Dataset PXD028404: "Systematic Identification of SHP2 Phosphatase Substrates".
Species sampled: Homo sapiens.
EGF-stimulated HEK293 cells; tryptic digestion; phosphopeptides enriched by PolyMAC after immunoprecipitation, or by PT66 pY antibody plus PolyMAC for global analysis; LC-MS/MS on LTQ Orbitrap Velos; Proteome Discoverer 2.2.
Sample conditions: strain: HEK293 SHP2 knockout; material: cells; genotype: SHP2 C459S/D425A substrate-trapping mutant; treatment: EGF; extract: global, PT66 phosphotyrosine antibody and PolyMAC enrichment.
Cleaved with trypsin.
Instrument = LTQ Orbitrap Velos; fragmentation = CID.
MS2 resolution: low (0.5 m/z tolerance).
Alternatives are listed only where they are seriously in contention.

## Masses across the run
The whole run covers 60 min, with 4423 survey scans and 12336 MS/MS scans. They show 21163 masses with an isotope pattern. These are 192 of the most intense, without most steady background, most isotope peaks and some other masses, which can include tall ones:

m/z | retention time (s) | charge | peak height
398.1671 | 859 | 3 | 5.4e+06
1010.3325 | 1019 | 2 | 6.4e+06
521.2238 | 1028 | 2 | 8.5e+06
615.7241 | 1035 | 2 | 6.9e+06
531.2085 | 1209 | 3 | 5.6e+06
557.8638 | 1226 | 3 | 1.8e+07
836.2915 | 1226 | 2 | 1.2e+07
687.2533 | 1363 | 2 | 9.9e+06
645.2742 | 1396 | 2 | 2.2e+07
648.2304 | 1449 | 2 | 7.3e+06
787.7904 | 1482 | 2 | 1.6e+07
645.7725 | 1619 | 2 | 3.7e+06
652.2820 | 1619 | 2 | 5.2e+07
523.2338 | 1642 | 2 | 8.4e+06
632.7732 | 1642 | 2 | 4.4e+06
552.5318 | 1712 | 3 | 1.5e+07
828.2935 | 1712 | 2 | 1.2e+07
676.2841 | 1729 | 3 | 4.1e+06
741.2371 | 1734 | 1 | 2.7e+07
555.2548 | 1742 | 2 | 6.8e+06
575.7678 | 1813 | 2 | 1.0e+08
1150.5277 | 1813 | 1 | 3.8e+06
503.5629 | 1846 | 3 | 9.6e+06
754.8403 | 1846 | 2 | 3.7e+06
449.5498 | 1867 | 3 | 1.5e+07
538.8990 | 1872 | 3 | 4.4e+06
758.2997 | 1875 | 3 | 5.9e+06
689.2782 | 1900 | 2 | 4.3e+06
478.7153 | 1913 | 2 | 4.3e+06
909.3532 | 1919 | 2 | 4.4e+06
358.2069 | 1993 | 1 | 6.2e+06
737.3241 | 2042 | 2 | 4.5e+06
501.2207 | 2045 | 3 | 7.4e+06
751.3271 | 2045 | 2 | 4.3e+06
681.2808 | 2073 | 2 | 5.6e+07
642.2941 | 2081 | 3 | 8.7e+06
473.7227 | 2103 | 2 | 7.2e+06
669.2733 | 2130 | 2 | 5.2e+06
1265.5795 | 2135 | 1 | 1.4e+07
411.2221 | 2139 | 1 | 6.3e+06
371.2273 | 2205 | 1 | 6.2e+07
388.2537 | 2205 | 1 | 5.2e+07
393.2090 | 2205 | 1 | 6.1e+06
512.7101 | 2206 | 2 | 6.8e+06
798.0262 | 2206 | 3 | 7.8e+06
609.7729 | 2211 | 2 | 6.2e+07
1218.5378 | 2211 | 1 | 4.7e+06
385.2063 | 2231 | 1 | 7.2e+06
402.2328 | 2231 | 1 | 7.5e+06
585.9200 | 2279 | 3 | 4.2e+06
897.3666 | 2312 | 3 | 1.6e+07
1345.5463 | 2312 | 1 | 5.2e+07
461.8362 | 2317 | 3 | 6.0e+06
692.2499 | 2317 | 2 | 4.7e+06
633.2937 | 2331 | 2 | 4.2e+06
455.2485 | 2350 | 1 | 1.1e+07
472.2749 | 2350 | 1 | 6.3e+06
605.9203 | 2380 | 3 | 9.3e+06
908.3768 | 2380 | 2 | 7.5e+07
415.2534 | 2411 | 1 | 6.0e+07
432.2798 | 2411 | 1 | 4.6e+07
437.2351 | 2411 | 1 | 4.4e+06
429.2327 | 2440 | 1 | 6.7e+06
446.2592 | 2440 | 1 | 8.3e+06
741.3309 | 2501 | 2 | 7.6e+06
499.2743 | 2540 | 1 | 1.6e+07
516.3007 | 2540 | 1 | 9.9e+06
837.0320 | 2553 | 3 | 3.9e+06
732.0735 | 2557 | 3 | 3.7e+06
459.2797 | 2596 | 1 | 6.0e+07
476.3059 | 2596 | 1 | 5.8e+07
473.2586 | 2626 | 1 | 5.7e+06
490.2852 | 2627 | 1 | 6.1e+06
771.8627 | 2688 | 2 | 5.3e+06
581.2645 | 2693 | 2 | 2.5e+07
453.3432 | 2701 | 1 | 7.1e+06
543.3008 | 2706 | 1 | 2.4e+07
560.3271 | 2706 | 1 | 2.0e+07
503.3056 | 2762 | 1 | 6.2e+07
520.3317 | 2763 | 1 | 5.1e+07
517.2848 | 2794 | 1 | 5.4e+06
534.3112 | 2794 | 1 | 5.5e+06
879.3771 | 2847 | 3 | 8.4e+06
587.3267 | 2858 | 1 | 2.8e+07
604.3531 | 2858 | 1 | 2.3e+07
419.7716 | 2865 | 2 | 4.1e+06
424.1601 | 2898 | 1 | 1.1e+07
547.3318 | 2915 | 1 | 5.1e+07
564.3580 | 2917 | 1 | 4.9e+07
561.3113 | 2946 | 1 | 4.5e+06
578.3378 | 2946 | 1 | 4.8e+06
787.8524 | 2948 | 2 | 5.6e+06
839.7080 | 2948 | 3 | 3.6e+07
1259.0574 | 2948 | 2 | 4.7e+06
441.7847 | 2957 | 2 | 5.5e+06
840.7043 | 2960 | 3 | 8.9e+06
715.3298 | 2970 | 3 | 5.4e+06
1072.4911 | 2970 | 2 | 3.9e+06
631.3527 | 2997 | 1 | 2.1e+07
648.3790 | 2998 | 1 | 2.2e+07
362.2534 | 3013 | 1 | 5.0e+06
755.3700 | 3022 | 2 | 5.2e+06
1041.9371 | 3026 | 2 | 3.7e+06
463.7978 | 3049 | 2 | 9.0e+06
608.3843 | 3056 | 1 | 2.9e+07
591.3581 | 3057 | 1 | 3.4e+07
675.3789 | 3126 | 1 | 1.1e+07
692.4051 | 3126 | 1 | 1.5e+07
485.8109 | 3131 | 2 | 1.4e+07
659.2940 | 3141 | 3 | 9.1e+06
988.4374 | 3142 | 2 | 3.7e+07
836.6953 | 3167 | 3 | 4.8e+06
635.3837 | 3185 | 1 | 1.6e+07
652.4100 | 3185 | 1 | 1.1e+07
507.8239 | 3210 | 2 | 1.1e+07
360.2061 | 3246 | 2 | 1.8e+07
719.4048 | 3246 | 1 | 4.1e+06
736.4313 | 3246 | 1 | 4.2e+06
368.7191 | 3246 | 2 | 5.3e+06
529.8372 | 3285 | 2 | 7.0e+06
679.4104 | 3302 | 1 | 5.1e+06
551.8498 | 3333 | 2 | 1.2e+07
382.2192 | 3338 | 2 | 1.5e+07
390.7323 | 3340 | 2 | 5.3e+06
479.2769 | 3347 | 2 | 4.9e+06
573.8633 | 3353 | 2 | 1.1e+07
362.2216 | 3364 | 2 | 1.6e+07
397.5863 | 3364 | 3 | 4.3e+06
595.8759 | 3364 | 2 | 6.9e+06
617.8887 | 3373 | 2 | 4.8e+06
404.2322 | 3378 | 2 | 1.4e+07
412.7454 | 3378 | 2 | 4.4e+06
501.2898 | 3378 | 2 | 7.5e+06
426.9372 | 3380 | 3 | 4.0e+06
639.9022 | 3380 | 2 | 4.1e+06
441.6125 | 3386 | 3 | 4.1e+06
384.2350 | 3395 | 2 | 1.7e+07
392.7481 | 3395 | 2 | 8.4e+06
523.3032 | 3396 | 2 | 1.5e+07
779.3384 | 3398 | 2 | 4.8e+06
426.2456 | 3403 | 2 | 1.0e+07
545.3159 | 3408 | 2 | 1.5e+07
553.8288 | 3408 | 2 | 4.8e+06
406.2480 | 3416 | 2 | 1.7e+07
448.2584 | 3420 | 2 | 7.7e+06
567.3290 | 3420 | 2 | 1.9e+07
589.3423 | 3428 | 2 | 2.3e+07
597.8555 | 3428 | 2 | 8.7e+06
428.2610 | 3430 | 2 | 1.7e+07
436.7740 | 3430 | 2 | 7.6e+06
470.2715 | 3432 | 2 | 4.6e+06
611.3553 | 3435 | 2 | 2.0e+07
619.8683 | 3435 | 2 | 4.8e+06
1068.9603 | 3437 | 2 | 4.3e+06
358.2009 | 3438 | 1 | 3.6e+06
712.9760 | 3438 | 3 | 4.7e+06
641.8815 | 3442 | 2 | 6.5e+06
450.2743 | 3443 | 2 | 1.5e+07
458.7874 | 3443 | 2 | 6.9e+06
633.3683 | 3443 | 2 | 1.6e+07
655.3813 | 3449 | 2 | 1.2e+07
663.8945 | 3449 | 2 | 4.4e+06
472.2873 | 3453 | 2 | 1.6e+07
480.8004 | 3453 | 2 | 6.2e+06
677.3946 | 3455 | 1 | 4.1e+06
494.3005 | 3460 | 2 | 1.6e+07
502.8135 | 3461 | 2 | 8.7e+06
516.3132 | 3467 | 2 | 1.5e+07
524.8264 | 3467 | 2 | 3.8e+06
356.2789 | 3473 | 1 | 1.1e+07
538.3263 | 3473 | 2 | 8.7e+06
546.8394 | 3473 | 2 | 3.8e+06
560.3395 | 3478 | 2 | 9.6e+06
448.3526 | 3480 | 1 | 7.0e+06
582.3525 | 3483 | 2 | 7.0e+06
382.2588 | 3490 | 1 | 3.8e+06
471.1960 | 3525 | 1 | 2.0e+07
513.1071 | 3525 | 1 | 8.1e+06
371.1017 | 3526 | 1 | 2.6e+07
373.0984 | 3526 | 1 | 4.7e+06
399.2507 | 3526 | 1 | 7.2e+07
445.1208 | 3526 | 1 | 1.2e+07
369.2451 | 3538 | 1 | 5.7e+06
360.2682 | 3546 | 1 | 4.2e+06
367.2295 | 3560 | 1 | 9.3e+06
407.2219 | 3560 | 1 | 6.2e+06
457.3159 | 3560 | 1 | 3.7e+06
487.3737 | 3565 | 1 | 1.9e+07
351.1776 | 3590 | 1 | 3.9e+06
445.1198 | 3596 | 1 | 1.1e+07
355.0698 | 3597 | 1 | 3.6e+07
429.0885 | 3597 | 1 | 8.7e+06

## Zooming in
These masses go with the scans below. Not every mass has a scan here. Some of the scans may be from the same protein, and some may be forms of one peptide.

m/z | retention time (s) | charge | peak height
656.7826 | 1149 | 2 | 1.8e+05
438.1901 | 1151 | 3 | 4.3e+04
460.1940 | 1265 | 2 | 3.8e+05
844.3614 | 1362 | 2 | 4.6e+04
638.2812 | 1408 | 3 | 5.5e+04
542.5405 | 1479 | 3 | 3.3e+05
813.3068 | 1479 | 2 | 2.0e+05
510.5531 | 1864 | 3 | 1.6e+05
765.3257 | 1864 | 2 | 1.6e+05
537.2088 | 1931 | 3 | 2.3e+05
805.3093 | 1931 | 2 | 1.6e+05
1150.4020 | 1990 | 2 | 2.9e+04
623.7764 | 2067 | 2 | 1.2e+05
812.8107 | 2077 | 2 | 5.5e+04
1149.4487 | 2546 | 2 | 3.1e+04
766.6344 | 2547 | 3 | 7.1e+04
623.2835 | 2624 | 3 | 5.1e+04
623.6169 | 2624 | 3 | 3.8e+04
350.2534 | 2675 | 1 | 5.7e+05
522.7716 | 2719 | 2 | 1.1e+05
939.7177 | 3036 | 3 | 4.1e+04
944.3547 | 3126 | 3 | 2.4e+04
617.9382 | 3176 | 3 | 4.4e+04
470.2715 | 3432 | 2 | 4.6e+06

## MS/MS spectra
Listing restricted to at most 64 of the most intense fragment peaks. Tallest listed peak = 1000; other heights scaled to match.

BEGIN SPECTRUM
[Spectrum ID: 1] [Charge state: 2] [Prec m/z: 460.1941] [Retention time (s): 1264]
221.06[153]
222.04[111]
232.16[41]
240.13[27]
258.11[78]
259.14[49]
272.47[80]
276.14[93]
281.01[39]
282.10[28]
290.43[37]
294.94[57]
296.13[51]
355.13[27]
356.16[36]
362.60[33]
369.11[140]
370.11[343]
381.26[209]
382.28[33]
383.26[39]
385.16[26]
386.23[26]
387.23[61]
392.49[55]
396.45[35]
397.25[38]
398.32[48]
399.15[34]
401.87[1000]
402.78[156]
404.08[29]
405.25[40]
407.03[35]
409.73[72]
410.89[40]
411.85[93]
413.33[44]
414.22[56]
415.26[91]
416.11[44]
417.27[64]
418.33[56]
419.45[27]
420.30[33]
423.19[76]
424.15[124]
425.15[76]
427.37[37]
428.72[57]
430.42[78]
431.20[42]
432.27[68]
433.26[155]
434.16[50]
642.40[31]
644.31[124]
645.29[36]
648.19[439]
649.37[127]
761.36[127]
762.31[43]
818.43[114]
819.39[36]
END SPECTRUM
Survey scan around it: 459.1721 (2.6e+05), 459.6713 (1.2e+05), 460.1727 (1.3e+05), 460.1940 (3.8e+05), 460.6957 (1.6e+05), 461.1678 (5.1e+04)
What it could be:
1. TGIY[+79.9663]EEK | firm, 99%
From: Calnexin (CANX, P27824)
Assignments:
y2	276.14
y5^2+	381.26
y3	405.25
b5	644.31
b5 13C	645.29
y4	648.19
y4 13C	649.37
y5	761.36
y5 13C	762.31
y6	818.43
y6 13C	819.39

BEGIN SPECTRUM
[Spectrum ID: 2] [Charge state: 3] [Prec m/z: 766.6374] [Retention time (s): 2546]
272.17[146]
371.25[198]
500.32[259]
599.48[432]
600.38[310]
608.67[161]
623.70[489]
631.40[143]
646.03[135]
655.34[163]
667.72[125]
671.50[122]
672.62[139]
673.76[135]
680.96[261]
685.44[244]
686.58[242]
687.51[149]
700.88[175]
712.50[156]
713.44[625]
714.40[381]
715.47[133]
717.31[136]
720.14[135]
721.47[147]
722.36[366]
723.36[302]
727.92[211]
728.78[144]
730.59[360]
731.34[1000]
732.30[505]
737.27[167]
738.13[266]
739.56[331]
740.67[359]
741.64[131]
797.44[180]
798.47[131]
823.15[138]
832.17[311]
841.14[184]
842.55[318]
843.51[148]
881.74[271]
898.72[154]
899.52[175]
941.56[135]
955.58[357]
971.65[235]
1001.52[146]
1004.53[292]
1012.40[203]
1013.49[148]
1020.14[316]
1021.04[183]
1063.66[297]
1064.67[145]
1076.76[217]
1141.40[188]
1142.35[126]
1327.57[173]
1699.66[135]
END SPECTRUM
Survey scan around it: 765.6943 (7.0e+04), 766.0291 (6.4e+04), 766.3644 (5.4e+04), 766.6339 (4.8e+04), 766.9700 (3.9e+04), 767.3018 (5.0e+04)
What it could be:
1. NGGEDT[+79.9663]DNEEGEEENPLEIK | good, 90%
From: Midasin (MDN1, Q9NU22)
Assignments:
y3-18	371.25
y5	599.48
b12-18^2+	655.34
y6	713.44
y6 13C	714.40
y14^2+	823.15
y7	842.55
y7 13C	843.51
b16^2+	898.72
b17^2+	955.58
y8	971.65
b9	1012.40
b9 13C	1013.49
b18^2+	1020.14
b19^2+	1076.76
b10	1141.40
b10 13C	1142.35
b12	1327.57
b15	1699.66

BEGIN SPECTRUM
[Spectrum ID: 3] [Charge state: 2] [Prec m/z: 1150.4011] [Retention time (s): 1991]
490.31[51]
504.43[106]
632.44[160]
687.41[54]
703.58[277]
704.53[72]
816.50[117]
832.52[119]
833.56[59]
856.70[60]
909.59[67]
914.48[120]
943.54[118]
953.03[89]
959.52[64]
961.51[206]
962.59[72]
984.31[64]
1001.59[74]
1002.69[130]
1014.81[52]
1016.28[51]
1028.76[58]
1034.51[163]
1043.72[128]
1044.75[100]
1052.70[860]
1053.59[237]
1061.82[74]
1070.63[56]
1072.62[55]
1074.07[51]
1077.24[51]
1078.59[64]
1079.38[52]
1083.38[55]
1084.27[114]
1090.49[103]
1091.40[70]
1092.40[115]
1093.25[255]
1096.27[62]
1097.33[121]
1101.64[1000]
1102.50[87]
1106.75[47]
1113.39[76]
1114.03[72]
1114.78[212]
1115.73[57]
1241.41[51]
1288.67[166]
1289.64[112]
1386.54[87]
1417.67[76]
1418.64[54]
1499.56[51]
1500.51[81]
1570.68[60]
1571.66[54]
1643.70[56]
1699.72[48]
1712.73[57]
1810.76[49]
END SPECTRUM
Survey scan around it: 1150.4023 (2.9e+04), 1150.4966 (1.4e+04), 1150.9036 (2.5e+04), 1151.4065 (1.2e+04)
What it could be:
1. AESSDS[+79.9663]GAES[+79.9663]EEEEAQEEVK | fair, 75%
2. AESS[+79.9663]DSGAES[+79.9663]EEEEAQEEVK | speculative, 15%
3. AES[+79.9663]SDSGAES[+79.9663]EEEEAQEEVK | speculative, 10%
From: Acyl-CoA-binding domain-containing protein 5 (ACBD5, Q5T8D3)
Assignments under the best match:
b5	490.31
y4	504.43
y5	632.44
b8-98	687.41
y6	703.58
y6 13C	704.53
b9-98	816.50
y7	832.52
y7 13C	833.56
b9	914.48
y8-18	943.54
y8	961.51
y8 13C	962.59
y18-98^2+	1001.59
y9-18	1072.62
y9	1090.49
y9 13C	1091.40
precursor-98^2+	1101.64
b12-98	1241.41
y11-98	1288.67
y11-98 13C	1289.64
y11	1386.54
y12-98	1417.67
y12-98 13C	1418.64
b14-98	1499.56
b15-98	1570.68
b15-98 13C	1571.66
y14	1643.70
y15-98	1712.73
y15	1810.76

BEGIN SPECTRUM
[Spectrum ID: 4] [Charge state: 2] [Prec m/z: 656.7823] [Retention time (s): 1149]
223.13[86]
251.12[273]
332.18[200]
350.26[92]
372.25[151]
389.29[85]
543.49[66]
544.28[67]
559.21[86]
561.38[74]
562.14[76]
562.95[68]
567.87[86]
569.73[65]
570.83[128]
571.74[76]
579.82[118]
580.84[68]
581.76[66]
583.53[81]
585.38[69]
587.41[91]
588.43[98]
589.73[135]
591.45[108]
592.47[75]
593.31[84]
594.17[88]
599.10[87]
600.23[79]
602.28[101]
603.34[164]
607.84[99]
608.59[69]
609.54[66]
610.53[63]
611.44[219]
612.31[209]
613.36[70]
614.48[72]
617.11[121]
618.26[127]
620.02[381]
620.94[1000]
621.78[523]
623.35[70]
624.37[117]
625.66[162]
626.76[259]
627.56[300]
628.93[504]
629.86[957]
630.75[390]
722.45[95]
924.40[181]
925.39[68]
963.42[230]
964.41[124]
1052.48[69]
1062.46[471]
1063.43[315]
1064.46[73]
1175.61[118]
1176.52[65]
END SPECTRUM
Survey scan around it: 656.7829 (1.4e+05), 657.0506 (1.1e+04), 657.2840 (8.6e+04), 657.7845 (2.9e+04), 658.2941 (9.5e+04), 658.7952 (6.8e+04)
What it could be:
1. HLVY[+79.9663]ESDQNK | good, 95%
From: Calumenin (CALU, O43852)
Assignments:
a2	223.13
b2	251.12
b3-18	332.18
b3	350.26
y3-17	372.25
y3	389.29
y9^2+	588.43
y5	591.45
b4	593.31
b5	722.45
b7	924.40
b7 13C	925.39
y7	963.42
y7 13C	964.41
b8	1052.48
y8	1062.46
y8 13C	1063.43
y9	1175.61
y9 13C	1176.52

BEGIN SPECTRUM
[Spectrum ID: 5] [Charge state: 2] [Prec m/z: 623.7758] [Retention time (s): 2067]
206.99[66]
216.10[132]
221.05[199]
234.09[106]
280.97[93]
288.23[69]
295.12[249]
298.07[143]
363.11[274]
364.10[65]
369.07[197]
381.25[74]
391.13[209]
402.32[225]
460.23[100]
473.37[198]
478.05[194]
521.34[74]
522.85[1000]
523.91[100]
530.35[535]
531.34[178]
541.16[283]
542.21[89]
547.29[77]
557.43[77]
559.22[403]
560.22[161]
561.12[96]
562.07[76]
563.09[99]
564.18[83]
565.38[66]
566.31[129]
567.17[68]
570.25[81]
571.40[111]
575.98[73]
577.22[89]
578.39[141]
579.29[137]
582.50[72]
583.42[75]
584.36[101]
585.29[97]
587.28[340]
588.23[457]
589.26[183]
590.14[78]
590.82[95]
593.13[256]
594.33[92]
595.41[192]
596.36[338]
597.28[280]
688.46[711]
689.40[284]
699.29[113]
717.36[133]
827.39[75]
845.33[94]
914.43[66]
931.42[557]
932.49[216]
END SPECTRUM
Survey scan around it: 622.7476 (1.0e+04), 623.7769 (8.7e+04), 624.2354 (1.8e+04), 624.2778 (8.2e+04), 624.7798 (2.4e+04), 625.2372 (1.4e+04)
What it could be:
1. DSLY[+79.9663]ASGANLR | firm, 99%
From: Adhesion G protein-coupled receptor L1 (ADGRL1, O94910)
Assignments:
y3	402.32
y4	473.37
y9^2+	522.85
y5	530.35
y5 13C	531.34
b4-18	541.16
b4-18 13C	542.21
y10-18^2+	557.43
b4	559.22
b4 13C	560.22
y10^2+	566.31
y7	688.46
y7 13C	689.40
b6-18	699.29
b6	717.36
b8-18	827.39
b8	845.33
y8-17	914.43
y8	931.42
y8 13C	932.49

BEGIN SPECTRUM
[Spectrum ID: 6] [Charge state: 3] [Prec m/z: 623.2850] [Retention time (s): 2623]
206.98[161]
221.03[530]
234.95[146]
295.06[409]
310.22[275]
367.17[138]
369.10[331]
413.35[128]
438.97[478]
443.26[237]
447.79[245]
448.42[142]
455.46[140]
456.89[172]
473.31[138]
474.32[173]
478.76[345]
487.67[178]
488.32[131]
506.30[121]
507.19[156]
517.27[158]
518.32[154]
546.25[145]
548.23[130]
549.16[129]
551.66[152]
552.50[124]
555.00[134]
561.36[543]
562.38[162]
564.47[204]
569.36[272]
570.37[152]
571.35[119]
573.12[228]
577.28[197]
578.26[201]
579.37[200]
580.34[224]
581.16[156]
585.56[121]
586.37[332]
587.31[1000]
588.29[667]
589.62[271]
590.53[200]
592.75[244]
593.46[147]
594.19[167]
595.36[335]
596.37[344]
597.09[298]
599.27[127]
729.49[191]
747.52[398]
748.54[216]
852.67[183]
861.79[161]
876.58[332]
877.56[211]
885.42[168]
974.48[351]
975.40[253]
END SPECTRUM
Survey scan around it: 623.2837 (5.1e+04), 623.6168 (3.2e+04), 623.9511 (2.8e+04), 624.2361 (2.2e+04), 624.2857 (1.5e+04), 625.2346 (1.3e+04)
What it could be:
1. KEEADY[+79.9663]SAFGTDTLIK | good, 85%
From: Partitioning defective 6 homolog beta (PARD6B, Q9BYG5)
Assignments:
y8^2+	447.79
y4	474.32
b8-18^2+	478.76
b8^2+	487.67
b9^2+	561.36
y5 or b10^2+	589.62
y7-18	729.49
y7	747.52
b15^2+ or y15-18^2+	861.79
b7-18	885.42
b8	974.48
b8 13C	975.40

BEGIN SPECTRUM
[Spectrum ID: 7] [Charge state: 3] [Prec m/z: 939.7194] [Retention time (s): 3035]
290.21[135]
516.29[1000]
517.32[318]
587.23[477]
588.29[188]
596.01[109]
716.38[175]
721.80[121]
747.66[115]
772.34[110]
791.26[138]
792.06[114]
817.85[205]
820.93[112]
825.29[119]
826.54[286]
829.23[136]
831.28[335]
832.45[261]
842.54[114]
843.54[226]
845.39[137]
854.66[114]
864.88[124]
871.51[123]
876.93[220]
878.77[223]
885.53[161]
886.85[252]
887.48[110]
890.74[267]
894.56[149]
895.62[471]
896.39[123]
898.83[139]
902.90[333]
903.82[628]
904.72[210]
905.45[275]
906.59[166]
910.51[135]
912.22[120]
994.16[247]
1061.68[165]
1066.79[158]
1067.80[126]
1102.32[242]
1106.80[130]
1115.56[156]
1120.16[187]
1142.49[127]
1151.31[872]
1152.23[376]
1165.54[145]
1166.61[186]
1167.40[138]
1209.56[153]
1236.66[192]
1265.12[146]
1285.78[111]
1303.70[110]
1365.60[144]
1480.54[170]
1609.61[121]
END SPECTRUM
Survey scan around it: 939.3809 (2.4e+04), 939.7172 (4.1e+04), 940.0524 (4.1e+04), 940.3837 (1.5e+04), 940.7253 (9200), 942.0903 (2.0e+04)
What it could be:
1. GSS[+79.9663]PGIQDTLEAEDGAFETDEAPEDR via the M+1 peak | fair, 70%
2. GS[+79.9663]SPGIQDTLEAEDGAFETDEAPEDR via the M+1 peak | speculative, 15%
From: WD repeat-containing protein 3 (WDR3, Q9UNX4)
Assignments under the best match:
y2	290.21
y4	516.29
y4 13C	517.32
y5	587.23
y5 13C	588.29
y6	716.38
y14^2+	791.26
b9-98	825.29
y15^2+	826.54
b17-98^2+	829.23
y7	831.28
b17^2+	878.77
y16^2+	890.74
y9	1061.68
b21-98^2+	1066.79
b22-98^2+	1102.32
b21^2+	1115.56
b22^2+	1151.31
b11	1165.54
b12	1236.66
b13	1365.60
b14	1480.54

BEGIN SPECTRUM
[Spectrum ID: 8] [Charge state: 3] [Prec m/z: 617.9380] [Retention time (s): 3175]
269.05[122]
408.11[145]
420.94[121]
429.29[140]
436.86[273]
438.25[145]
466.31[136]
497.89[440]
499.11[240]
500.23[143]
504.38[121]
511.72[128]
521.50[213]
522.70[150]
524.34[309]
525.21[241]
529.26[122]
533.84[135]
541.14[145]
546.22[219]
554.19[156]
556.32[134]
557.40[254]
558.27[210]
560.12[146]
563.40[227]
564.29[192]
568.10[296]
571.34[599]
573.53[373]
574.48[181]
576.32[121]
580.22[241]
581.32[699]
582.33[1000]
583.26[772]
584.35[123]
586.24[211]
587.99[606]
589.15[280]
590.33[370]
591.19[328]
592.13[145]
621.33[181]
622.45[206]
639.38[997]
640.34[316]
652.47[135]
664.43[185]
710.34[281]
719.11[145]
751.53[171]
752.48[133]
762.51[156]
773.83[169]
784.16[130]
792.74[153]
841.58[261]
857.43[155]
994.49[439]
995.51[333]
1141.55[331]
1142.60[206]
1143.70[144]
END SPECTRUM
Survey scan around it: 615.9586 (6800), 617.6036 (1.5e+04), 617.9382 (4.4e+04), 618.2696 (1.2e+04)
What it could be:
1. APVPTGEVY[+79.9663]FADSFDR via the M+1 peak | firm, 98%
From: Calnexin (CANX, P27824)
Assignments:
y7^2+	429.29
b5	466.31
b9^2+	497.89
y4	524.34
b10^2+	571.34
y5-18	621.33
y5	639.38
y5 13C	640.34
b7	652.47
b12^2+	664.43
y6	710.34
b8	751.53
y7	857.43
b9	994.49
b9 13C	995.51
b10	1141.55
b10 13C	1142.60

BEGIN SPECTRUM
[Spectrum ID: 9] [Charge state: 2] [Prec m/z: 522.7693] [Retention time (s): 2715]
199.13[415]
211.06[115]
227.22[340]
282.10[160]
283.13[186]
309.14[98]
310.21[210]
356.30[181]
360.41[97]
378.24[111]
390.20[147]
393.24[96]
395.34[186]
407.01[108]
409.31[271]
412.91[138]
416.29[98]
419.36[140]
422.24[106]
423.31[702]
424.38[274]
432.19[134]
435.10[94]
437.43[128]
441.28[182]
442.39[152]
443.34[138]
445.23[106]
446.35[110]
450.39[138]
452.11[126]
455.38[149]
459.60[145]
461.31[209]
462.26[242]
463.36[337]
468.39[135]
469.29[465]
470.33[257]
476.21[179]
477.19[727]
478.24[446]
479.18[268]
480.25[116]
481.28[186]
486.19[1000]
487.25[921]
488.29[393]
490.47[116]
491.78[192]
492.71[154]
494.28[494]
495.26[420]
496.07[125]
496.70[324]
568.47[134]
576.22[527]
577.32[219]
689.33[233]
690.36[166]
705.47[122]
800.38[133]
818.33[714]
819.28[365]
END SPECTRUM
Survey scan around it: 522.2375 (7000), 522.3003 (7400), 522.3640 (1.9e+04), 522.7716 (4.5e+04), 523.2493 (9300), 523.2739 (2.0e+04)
What it could be:
1. LLEIVSY[+79.9663]K | fair, 80%
2. LLEIVS[+79.9663]YK | speculative, 15%
From: Ubiquitin carboxyl-terminal hydrolase 7 (USP7, Q93009)
Assignments under the best match:
a2	199.13
b2	227.22
b3	356.30
y2	390.20
b4	469.29
y3	477.19
b5	568.47
y4	576.22
y4 13C	577.32
y5	689.33
y6-18	800.38
y6	818.33
y6 13C	819.28

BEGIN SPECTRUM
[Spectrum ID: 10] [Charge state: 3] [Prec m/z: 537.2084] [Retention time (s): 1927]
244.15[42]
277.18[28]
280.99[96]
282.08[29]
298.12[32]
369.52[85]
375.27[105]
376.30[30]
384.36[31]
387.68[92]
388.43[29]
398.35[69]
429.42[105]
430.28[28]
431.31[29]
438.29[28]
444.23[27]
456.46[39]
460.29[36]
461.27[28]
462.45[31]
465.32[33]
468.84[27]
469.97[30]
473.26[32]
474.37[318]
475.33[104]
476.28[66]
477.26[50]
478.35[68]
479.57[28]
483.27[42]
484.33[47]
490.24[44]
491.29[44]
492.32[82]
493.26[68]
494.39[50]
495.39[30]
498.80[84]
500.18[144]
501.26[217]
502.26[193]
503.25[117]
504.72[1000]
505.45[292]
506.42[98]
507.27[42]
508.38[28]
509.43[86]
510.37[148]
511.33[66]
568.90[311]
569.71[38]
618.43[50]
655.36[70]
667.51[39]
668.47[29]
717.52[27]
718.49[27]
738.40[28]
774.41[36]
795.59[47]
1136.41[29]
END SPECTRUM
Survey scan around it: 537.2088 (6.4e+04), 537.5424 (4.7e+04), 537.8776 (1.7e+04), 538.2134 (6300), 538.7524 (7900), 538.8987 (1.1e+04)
What it could be:
1. HADAEMT[+79.9663]GY[+79.9663]VVTR | firm, 99%
From: Mitogen-activated protein kinase 13 (MAPK13, O15264)
Assignments:
b7-98^2+	369.52
y3	375.27
y3 13C	376.30
y6^2+	387.68
b8-98^2+	398.35
y7-98^2+	429.42
y4	474.37
y4 13C	475.33
y7^2+	478.35
precursor-98^3+	504.72
b9^2+	568.90
b10^2+	618.43
b6	655.36
y5	717.52
b12^2+	718.49
b7-98	738.40
y6	774.41
b9	1136.41

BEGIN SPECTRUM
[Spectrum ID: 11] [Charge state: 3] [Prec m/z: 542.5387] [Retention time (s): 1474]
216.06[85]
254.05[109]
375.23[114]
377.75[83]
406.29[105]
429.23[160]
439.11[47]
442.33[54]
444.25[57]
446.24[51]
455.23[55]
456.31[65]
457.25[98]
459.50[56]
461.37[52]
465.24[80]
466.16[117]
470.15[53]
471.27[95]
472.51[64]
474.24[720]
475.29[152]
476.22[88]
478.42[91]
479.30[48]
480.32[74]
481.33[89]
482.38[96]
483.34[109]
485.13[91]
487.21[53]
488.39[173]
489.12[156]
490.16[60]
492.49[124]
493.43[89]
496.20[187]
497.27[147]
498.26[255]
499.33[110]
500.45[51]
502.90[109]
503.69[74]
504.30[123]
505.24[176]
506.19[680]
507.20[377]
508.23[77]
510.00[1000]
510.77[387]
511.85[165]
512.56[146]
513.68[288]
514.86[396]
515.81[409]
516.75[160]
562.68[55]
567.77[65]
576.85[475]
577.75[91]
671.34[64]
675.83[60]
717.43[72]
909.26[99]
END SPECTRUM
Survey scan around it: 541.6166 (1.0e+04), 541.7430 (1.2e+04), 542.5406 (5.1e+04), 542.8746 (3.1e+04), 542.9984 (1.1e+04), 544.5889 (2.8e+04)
Against scan 10, the neutral mass is about 15.99 Da heavier. The peaks in common include scan 10's y3, y4 and y7^2+. Moved by the same mass, divided by the ion's charge: that scan's b6 to 671.34, b9^2+ to 576.85.
What it could be:
1. HADAEM[+15.9949]T[+79.9663]GY[+79.9663]VVTR | good, 95%
From: Mitogen-activated protein kinase 13 (MAPK13, O15264)
Assignments:
y3	375.23
b7-98^2+	377.75
b8-98^2+	406.29
y7-98^2+	429.23
b8-18^2+	446.24
b8^2+	455.23
y4-18	456.31
y4-17	457.25
y4	474.24
y4 13C	475.29
y7^2+	478.42
a5	496.20
y8-98^2+	502.90
b5-18	506.19
precursor-98^3+	510.00
b9^2+	576.85
b6	671.34
b11^2+	675.83
b8	909.26

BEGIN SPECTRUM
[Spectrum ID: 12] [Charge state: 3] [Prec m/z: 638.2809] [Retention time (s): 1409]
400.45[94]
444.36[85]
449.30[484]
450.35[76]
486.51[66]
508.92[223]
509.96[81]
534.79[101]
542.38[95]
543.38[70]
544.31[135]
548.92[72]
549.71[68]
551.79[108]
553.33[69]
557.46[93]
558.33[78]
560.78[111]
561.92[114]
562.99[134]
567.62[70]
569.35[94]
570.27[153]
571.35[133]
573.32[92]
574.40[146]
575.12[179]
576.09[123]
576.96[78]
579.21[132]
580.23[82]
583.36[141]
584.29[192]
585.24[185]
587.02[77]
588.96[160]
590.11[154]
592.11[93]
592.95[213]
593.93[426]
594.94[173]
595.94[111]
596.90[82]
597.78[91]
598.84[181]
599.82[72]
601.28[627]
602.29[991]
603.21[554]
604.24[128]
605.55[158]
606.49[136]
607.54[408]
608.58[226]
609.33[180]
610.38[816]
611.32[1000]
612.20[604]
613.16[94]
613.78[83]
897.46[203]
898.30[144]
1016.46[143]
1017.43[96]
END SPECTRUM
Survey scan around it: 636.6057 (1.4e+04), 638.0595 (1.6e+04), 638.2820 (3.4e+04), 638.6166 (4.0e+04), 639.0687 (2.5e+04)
What it could be:
1. RSELSQDAEPAGSQET[+79.9663]K | tentative, 60%
2. RSELSQDAEPAGS[+79.9663]QETK | speculative, 35%
From: U3 small nucleolar RNA-associated protein 14 homolog A (UTP14A, Q9BVJ6)
Assignments under the best match:
b8^2+	444.36
y8^2+	449.30
b4	486.51
b9^2+	508.92
b10^2+	557.46
b5	573.32
b11^2+	592.95
y8	897.46
y8 13C	898.30
b9	1016.46
b9 13C	1017.43

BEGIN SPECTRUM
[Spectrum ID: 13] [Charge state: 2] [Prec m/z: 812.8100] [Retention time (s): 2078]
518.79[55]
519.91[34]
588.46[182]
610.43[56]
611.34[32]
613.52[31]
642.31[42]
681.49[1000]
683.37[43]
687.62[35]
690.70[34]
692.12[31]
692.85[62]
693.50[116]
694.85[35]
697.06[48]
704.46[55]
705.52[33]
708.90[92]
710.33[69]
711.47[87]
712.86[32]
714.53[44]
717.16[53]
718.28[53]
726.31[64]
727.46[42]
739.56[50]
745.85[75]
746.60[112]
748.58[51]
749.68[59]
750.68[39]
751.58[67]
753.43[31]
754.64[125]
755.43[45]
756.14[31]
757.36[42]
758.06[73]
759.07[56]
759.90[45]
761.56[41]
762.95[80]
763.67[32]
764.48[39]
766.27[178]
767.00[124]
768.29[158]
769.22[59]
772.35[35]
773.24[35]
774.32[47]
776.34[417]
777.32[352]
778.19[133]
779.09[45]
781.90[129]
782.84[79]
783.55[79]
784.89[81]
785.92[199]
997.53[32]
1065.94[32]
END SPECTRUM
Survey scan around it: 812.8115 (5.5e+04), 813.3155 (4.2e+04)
What it could be:
1. AGM[+15.9949]TSS[+79.9663]PDATTGQTFG | speculative, 30%
2. AGM[+15.9949]TS[+79.9663]SPDATTGQTFG | speculative, 10%
3. AGM[+15.9949]TSSPDAT[+79.9663]TGQTFG | speculative, 10%
4. AGM[+15.9949]TSSPDATTGQT[+79.9663]FG | speculative, 5%
From: Zinc finger protein 148 (ZNF148, Q9UQR1), if the peptide is right
Assignments under the best match:
y6	610.43
y7-18	693.50
b7-18	710.33
y7	711.47
y8-18	764.48
b10-18	997.53

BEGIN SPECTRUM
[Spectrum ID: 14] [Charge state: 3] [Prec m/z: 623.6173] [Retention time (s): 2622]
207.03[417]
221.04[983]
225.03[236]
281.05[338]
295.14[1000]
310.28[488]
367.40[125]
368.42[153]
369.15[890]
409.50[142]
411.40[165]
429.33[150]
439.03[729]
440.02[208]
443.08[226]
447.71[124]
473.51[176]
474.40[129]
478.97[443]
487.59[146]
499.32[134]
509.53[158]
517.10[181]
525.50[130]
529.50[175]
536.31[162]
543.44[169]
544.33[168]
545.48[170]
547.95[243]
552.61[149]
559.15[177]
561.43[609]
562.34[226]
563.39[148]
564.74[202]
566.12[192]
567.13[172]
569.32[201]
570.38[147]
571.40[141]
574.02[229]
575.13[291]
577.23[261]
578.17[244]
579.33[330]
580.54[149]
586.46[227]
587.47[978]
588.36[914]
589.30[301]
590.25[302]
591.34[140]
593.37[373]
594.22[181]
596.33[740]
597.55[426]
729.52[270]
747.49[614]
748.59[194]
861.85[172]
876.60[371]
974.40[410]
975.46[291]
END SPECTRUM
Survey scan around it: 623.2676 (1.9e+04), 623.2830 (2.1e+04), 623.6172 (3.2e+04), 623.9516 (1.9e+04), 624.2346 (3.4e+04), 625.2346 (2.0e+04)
What it could be:
1. KEEADY[+79.9663]SAFGTDTLIK via the M+1 peak | tentative, 50%
From: Partitioning defective 6 homolog beta (PARD6B, Q9BYG5), if the peptide is right
Assignments:
y8^2+	447.71
b8^2+	487.59
b9^2+	561.43
y7-18	729.52
y7	747.49
b8	974.40
b8 13C	975.46

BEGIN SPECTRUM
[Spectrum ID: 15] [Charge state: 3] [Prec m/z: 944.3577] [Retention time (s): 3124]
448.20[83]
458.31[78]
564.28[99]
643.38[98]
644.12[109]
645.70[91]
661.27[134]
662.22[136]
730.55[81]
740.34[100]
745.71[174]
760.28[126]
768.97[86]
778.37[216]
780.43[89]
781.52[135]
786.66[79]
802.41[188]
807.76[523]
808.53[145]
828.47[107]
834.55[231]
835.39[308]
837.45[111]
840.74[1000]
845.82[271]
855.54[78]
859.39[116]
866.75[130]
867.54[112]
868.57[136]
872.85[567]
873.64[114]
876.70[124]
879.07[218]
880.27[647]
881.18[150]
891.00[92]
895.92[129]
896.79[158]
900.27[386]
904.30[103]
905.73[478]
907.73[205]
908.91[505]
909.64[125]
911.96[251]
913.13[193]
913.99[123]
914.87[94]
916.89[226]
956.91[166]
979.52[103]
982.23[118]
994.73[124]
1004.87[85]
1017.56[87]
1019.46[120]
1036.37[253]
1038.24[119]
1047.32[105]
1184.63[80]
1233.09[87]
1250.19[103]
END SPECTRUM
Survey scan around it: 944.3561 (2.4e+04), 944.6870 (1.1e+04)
What it could be:
1. GM[+15.9949]ATC[+58.0055]FAY[+79.9663]GQTGSGKTHTMGGDFS[+79.9663]GK | speculative, 20%
2. GM[+15.9949]ATC[+58.0055]FAY[+79.9663]GQTGS[+79.9663]GKTHTMGGDFSGK | speculative, 10%
3. GM[+15.9949]ATC[+58.0055]FAY[+79.9663]GQTGSGKTHT[+79.9663]MGGDFSGK | speculative, 10%
From: Kinesin-like protein KIF2A (KIF2A, O00139), if the peptide is right
Assignments under the best match:
y14^2+	745.71
y8-98	780.43
y22-98^3+	786.66
b15^2+	807.76
precursor-98^3+	911.96
y18^2+	916.89
y9	979.52
b9-18 or y19^2+	1038.24

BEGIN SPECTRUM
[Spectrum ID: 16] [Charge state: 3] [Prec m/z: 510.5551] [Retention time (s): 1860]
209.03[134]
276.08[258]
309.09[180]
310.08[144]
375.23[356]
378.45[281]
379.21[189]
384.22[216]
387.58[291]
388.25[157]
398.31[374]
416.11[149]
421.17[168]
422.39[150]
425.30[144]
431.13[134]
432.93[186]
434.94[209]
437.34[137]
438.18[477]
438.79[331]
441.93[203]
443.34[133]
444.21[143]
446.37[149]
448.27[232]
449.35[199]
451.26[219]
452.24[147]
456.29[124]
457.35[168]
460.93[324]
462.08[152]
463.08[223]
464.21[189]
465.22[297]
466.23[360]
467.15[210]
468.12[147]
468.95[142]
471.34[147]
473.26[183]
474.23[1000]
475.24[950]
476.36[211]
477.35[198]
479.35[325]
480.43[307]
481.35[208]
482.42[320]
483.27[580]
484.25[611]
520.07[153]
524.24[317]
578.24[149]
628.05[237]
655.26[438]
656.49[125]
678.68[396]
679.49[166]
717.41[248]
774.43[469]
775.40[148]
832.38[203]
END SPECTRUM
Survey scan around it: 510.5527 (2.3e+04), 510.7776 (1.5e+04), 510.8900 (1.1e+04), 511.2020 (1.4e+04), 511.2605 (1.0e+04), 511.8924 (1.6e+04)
Relative to scan 10, the neutral mass is about 79.96 Da lighter. Recurring here: scan 10's b6, y3, y4, y5 and y6. Shifted by that mass, divided by the ion's charge: scan 10's b10^2+ to 578.24, b12^2+ to 678.68, y7^2+ to 438.18.
What it could be:
1. HADAEMTGY[+79.9663]VVTR | firm, 99%
From: Mitogen-activated protein kinase 13 (MAPK13, O15264)
Assignments:
b2	209.03
y2	276.08
y3	375.23
y7^2+	438.18
y4-18	456.29
y4	474.23
b5	524.24
b10^2+	578.24
b11^2+	628.05
b6	655.26
b12^2+	678.68
y5	717.41
y6	774.43
y6 13C	775.40

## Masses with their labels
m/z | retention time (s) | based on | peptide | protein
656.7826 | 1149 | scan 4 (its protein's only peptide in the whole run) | HLVY[+79.9663]ESDQNK | CALU (rests on one peptide)
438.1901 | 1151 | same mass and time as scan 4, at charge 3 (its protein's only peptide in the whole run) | HLVY[+79.9663]ESDQNK | CALU (rests on one peptide)
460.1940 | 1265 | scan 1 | TGIY[+79.9663]EEK | CANX
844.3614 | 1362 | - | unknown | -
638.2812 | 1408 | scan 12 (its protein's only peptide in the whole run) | RSELSQDAEPAGSQET[+79.9663]K (site uncertain) | UTP14A (rests on one peptide)
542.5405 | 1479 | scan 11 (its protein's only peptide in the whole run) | HADAEM[+15.9949]T[+79.9663]GY[+79.9663]VVTR | MAPK13 (rests on one peptide)
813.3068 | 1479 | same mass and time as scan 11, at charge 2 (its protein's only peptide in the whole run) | HADAEM[+15.9949]T[+79.9663]GY[+79.9663]VVTR | MAPK13 (rests on one peptide)
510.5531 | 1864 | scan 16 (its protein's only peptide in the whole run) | HADAEMTGY[+79.9663]VVTR | MAPK13 (rests on one peptide)
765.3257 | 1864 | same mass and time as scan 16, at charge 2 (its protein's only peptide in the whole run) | HADAEMTGY[+79.9663]VVTR | MAPK13 (rests on one peptide)
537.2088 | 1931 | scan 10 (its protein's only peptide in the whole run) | HADAEMT[+79.9663]GY[+79.9663]VVTR | MAPK13 (rests on one peptide)
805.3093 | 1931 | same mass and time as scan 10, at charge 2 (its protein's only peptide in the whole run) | HADAEMT[+79.9663]GY[+79.9663]VVTR | MAPK13 (rests on one peptide)
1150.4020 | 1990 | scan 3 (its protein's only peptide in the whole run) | AESSDS[+79.9663]GAES[+79.9663]EEEEAQEEVK (site uncertain) | ACBD5 (rests on one peptide)
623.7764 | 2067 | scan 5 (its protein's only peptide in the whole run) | DSLY[+79.9663]ASGANLR | ADGRL1 (rests on one peptide)
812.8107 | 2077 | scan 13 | AGM[+15.9949]TSS[+79.9663]PDATTGQTFG (only a guess) | ZNF148, if the peptide is right
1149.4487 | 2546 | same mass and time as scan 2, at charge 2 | NGGEDT[+79.9663]DNEEGEEENPLEIK | MDN1
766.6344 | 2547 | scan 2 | NGGEDT[+79.9663]DNEEGEEENPLEIK | MDN1
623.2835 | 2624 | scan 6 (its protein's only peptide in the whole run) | KEEADY[+79.9663]SAFGTDTLIK | PARD6B (rests on one peptide)
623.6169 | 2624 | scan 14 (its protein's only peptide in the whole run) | KEEADY[+79.9663]SAFGTDTLIK via the M+1 peak (uncertain) | PARD6B, if the peptide is right (rests on one peptide)
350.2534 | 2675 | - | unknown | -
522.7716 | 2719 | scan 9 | LLEIVSY[+79.9663]K (site uncertain) | USP7
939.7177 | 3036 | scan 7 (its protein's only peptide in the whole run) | GSS[+79.9663]PGIQDTLEAEDGAFETDEAPEDR via the M+1 peak (site uncertain) | WDR3 (rests on one peptide)
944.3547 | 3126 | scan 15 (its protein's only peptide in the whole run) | GM[+15.9949]ATC[+58.0055]FAY[+79.9663]GQTGSGKTHTMGGDFS[+79.9663]GK (only a guess) | KIF2A, if the peptide is right (rests on one peptide)
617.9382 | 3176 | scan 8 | APVPTGEVY[+79.9663]FADSFDR via the M+1 peak | CANX
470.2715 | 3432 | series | likely a PEG-type polymer or detergent, in a series 44.026 Da apart in neutral mass | -

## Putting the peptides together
- Scans 1 and 8: 2 peptides of Calnexin (CANX, P27824). These scans cover residues 62-77 and 211-217 of its 592 residues.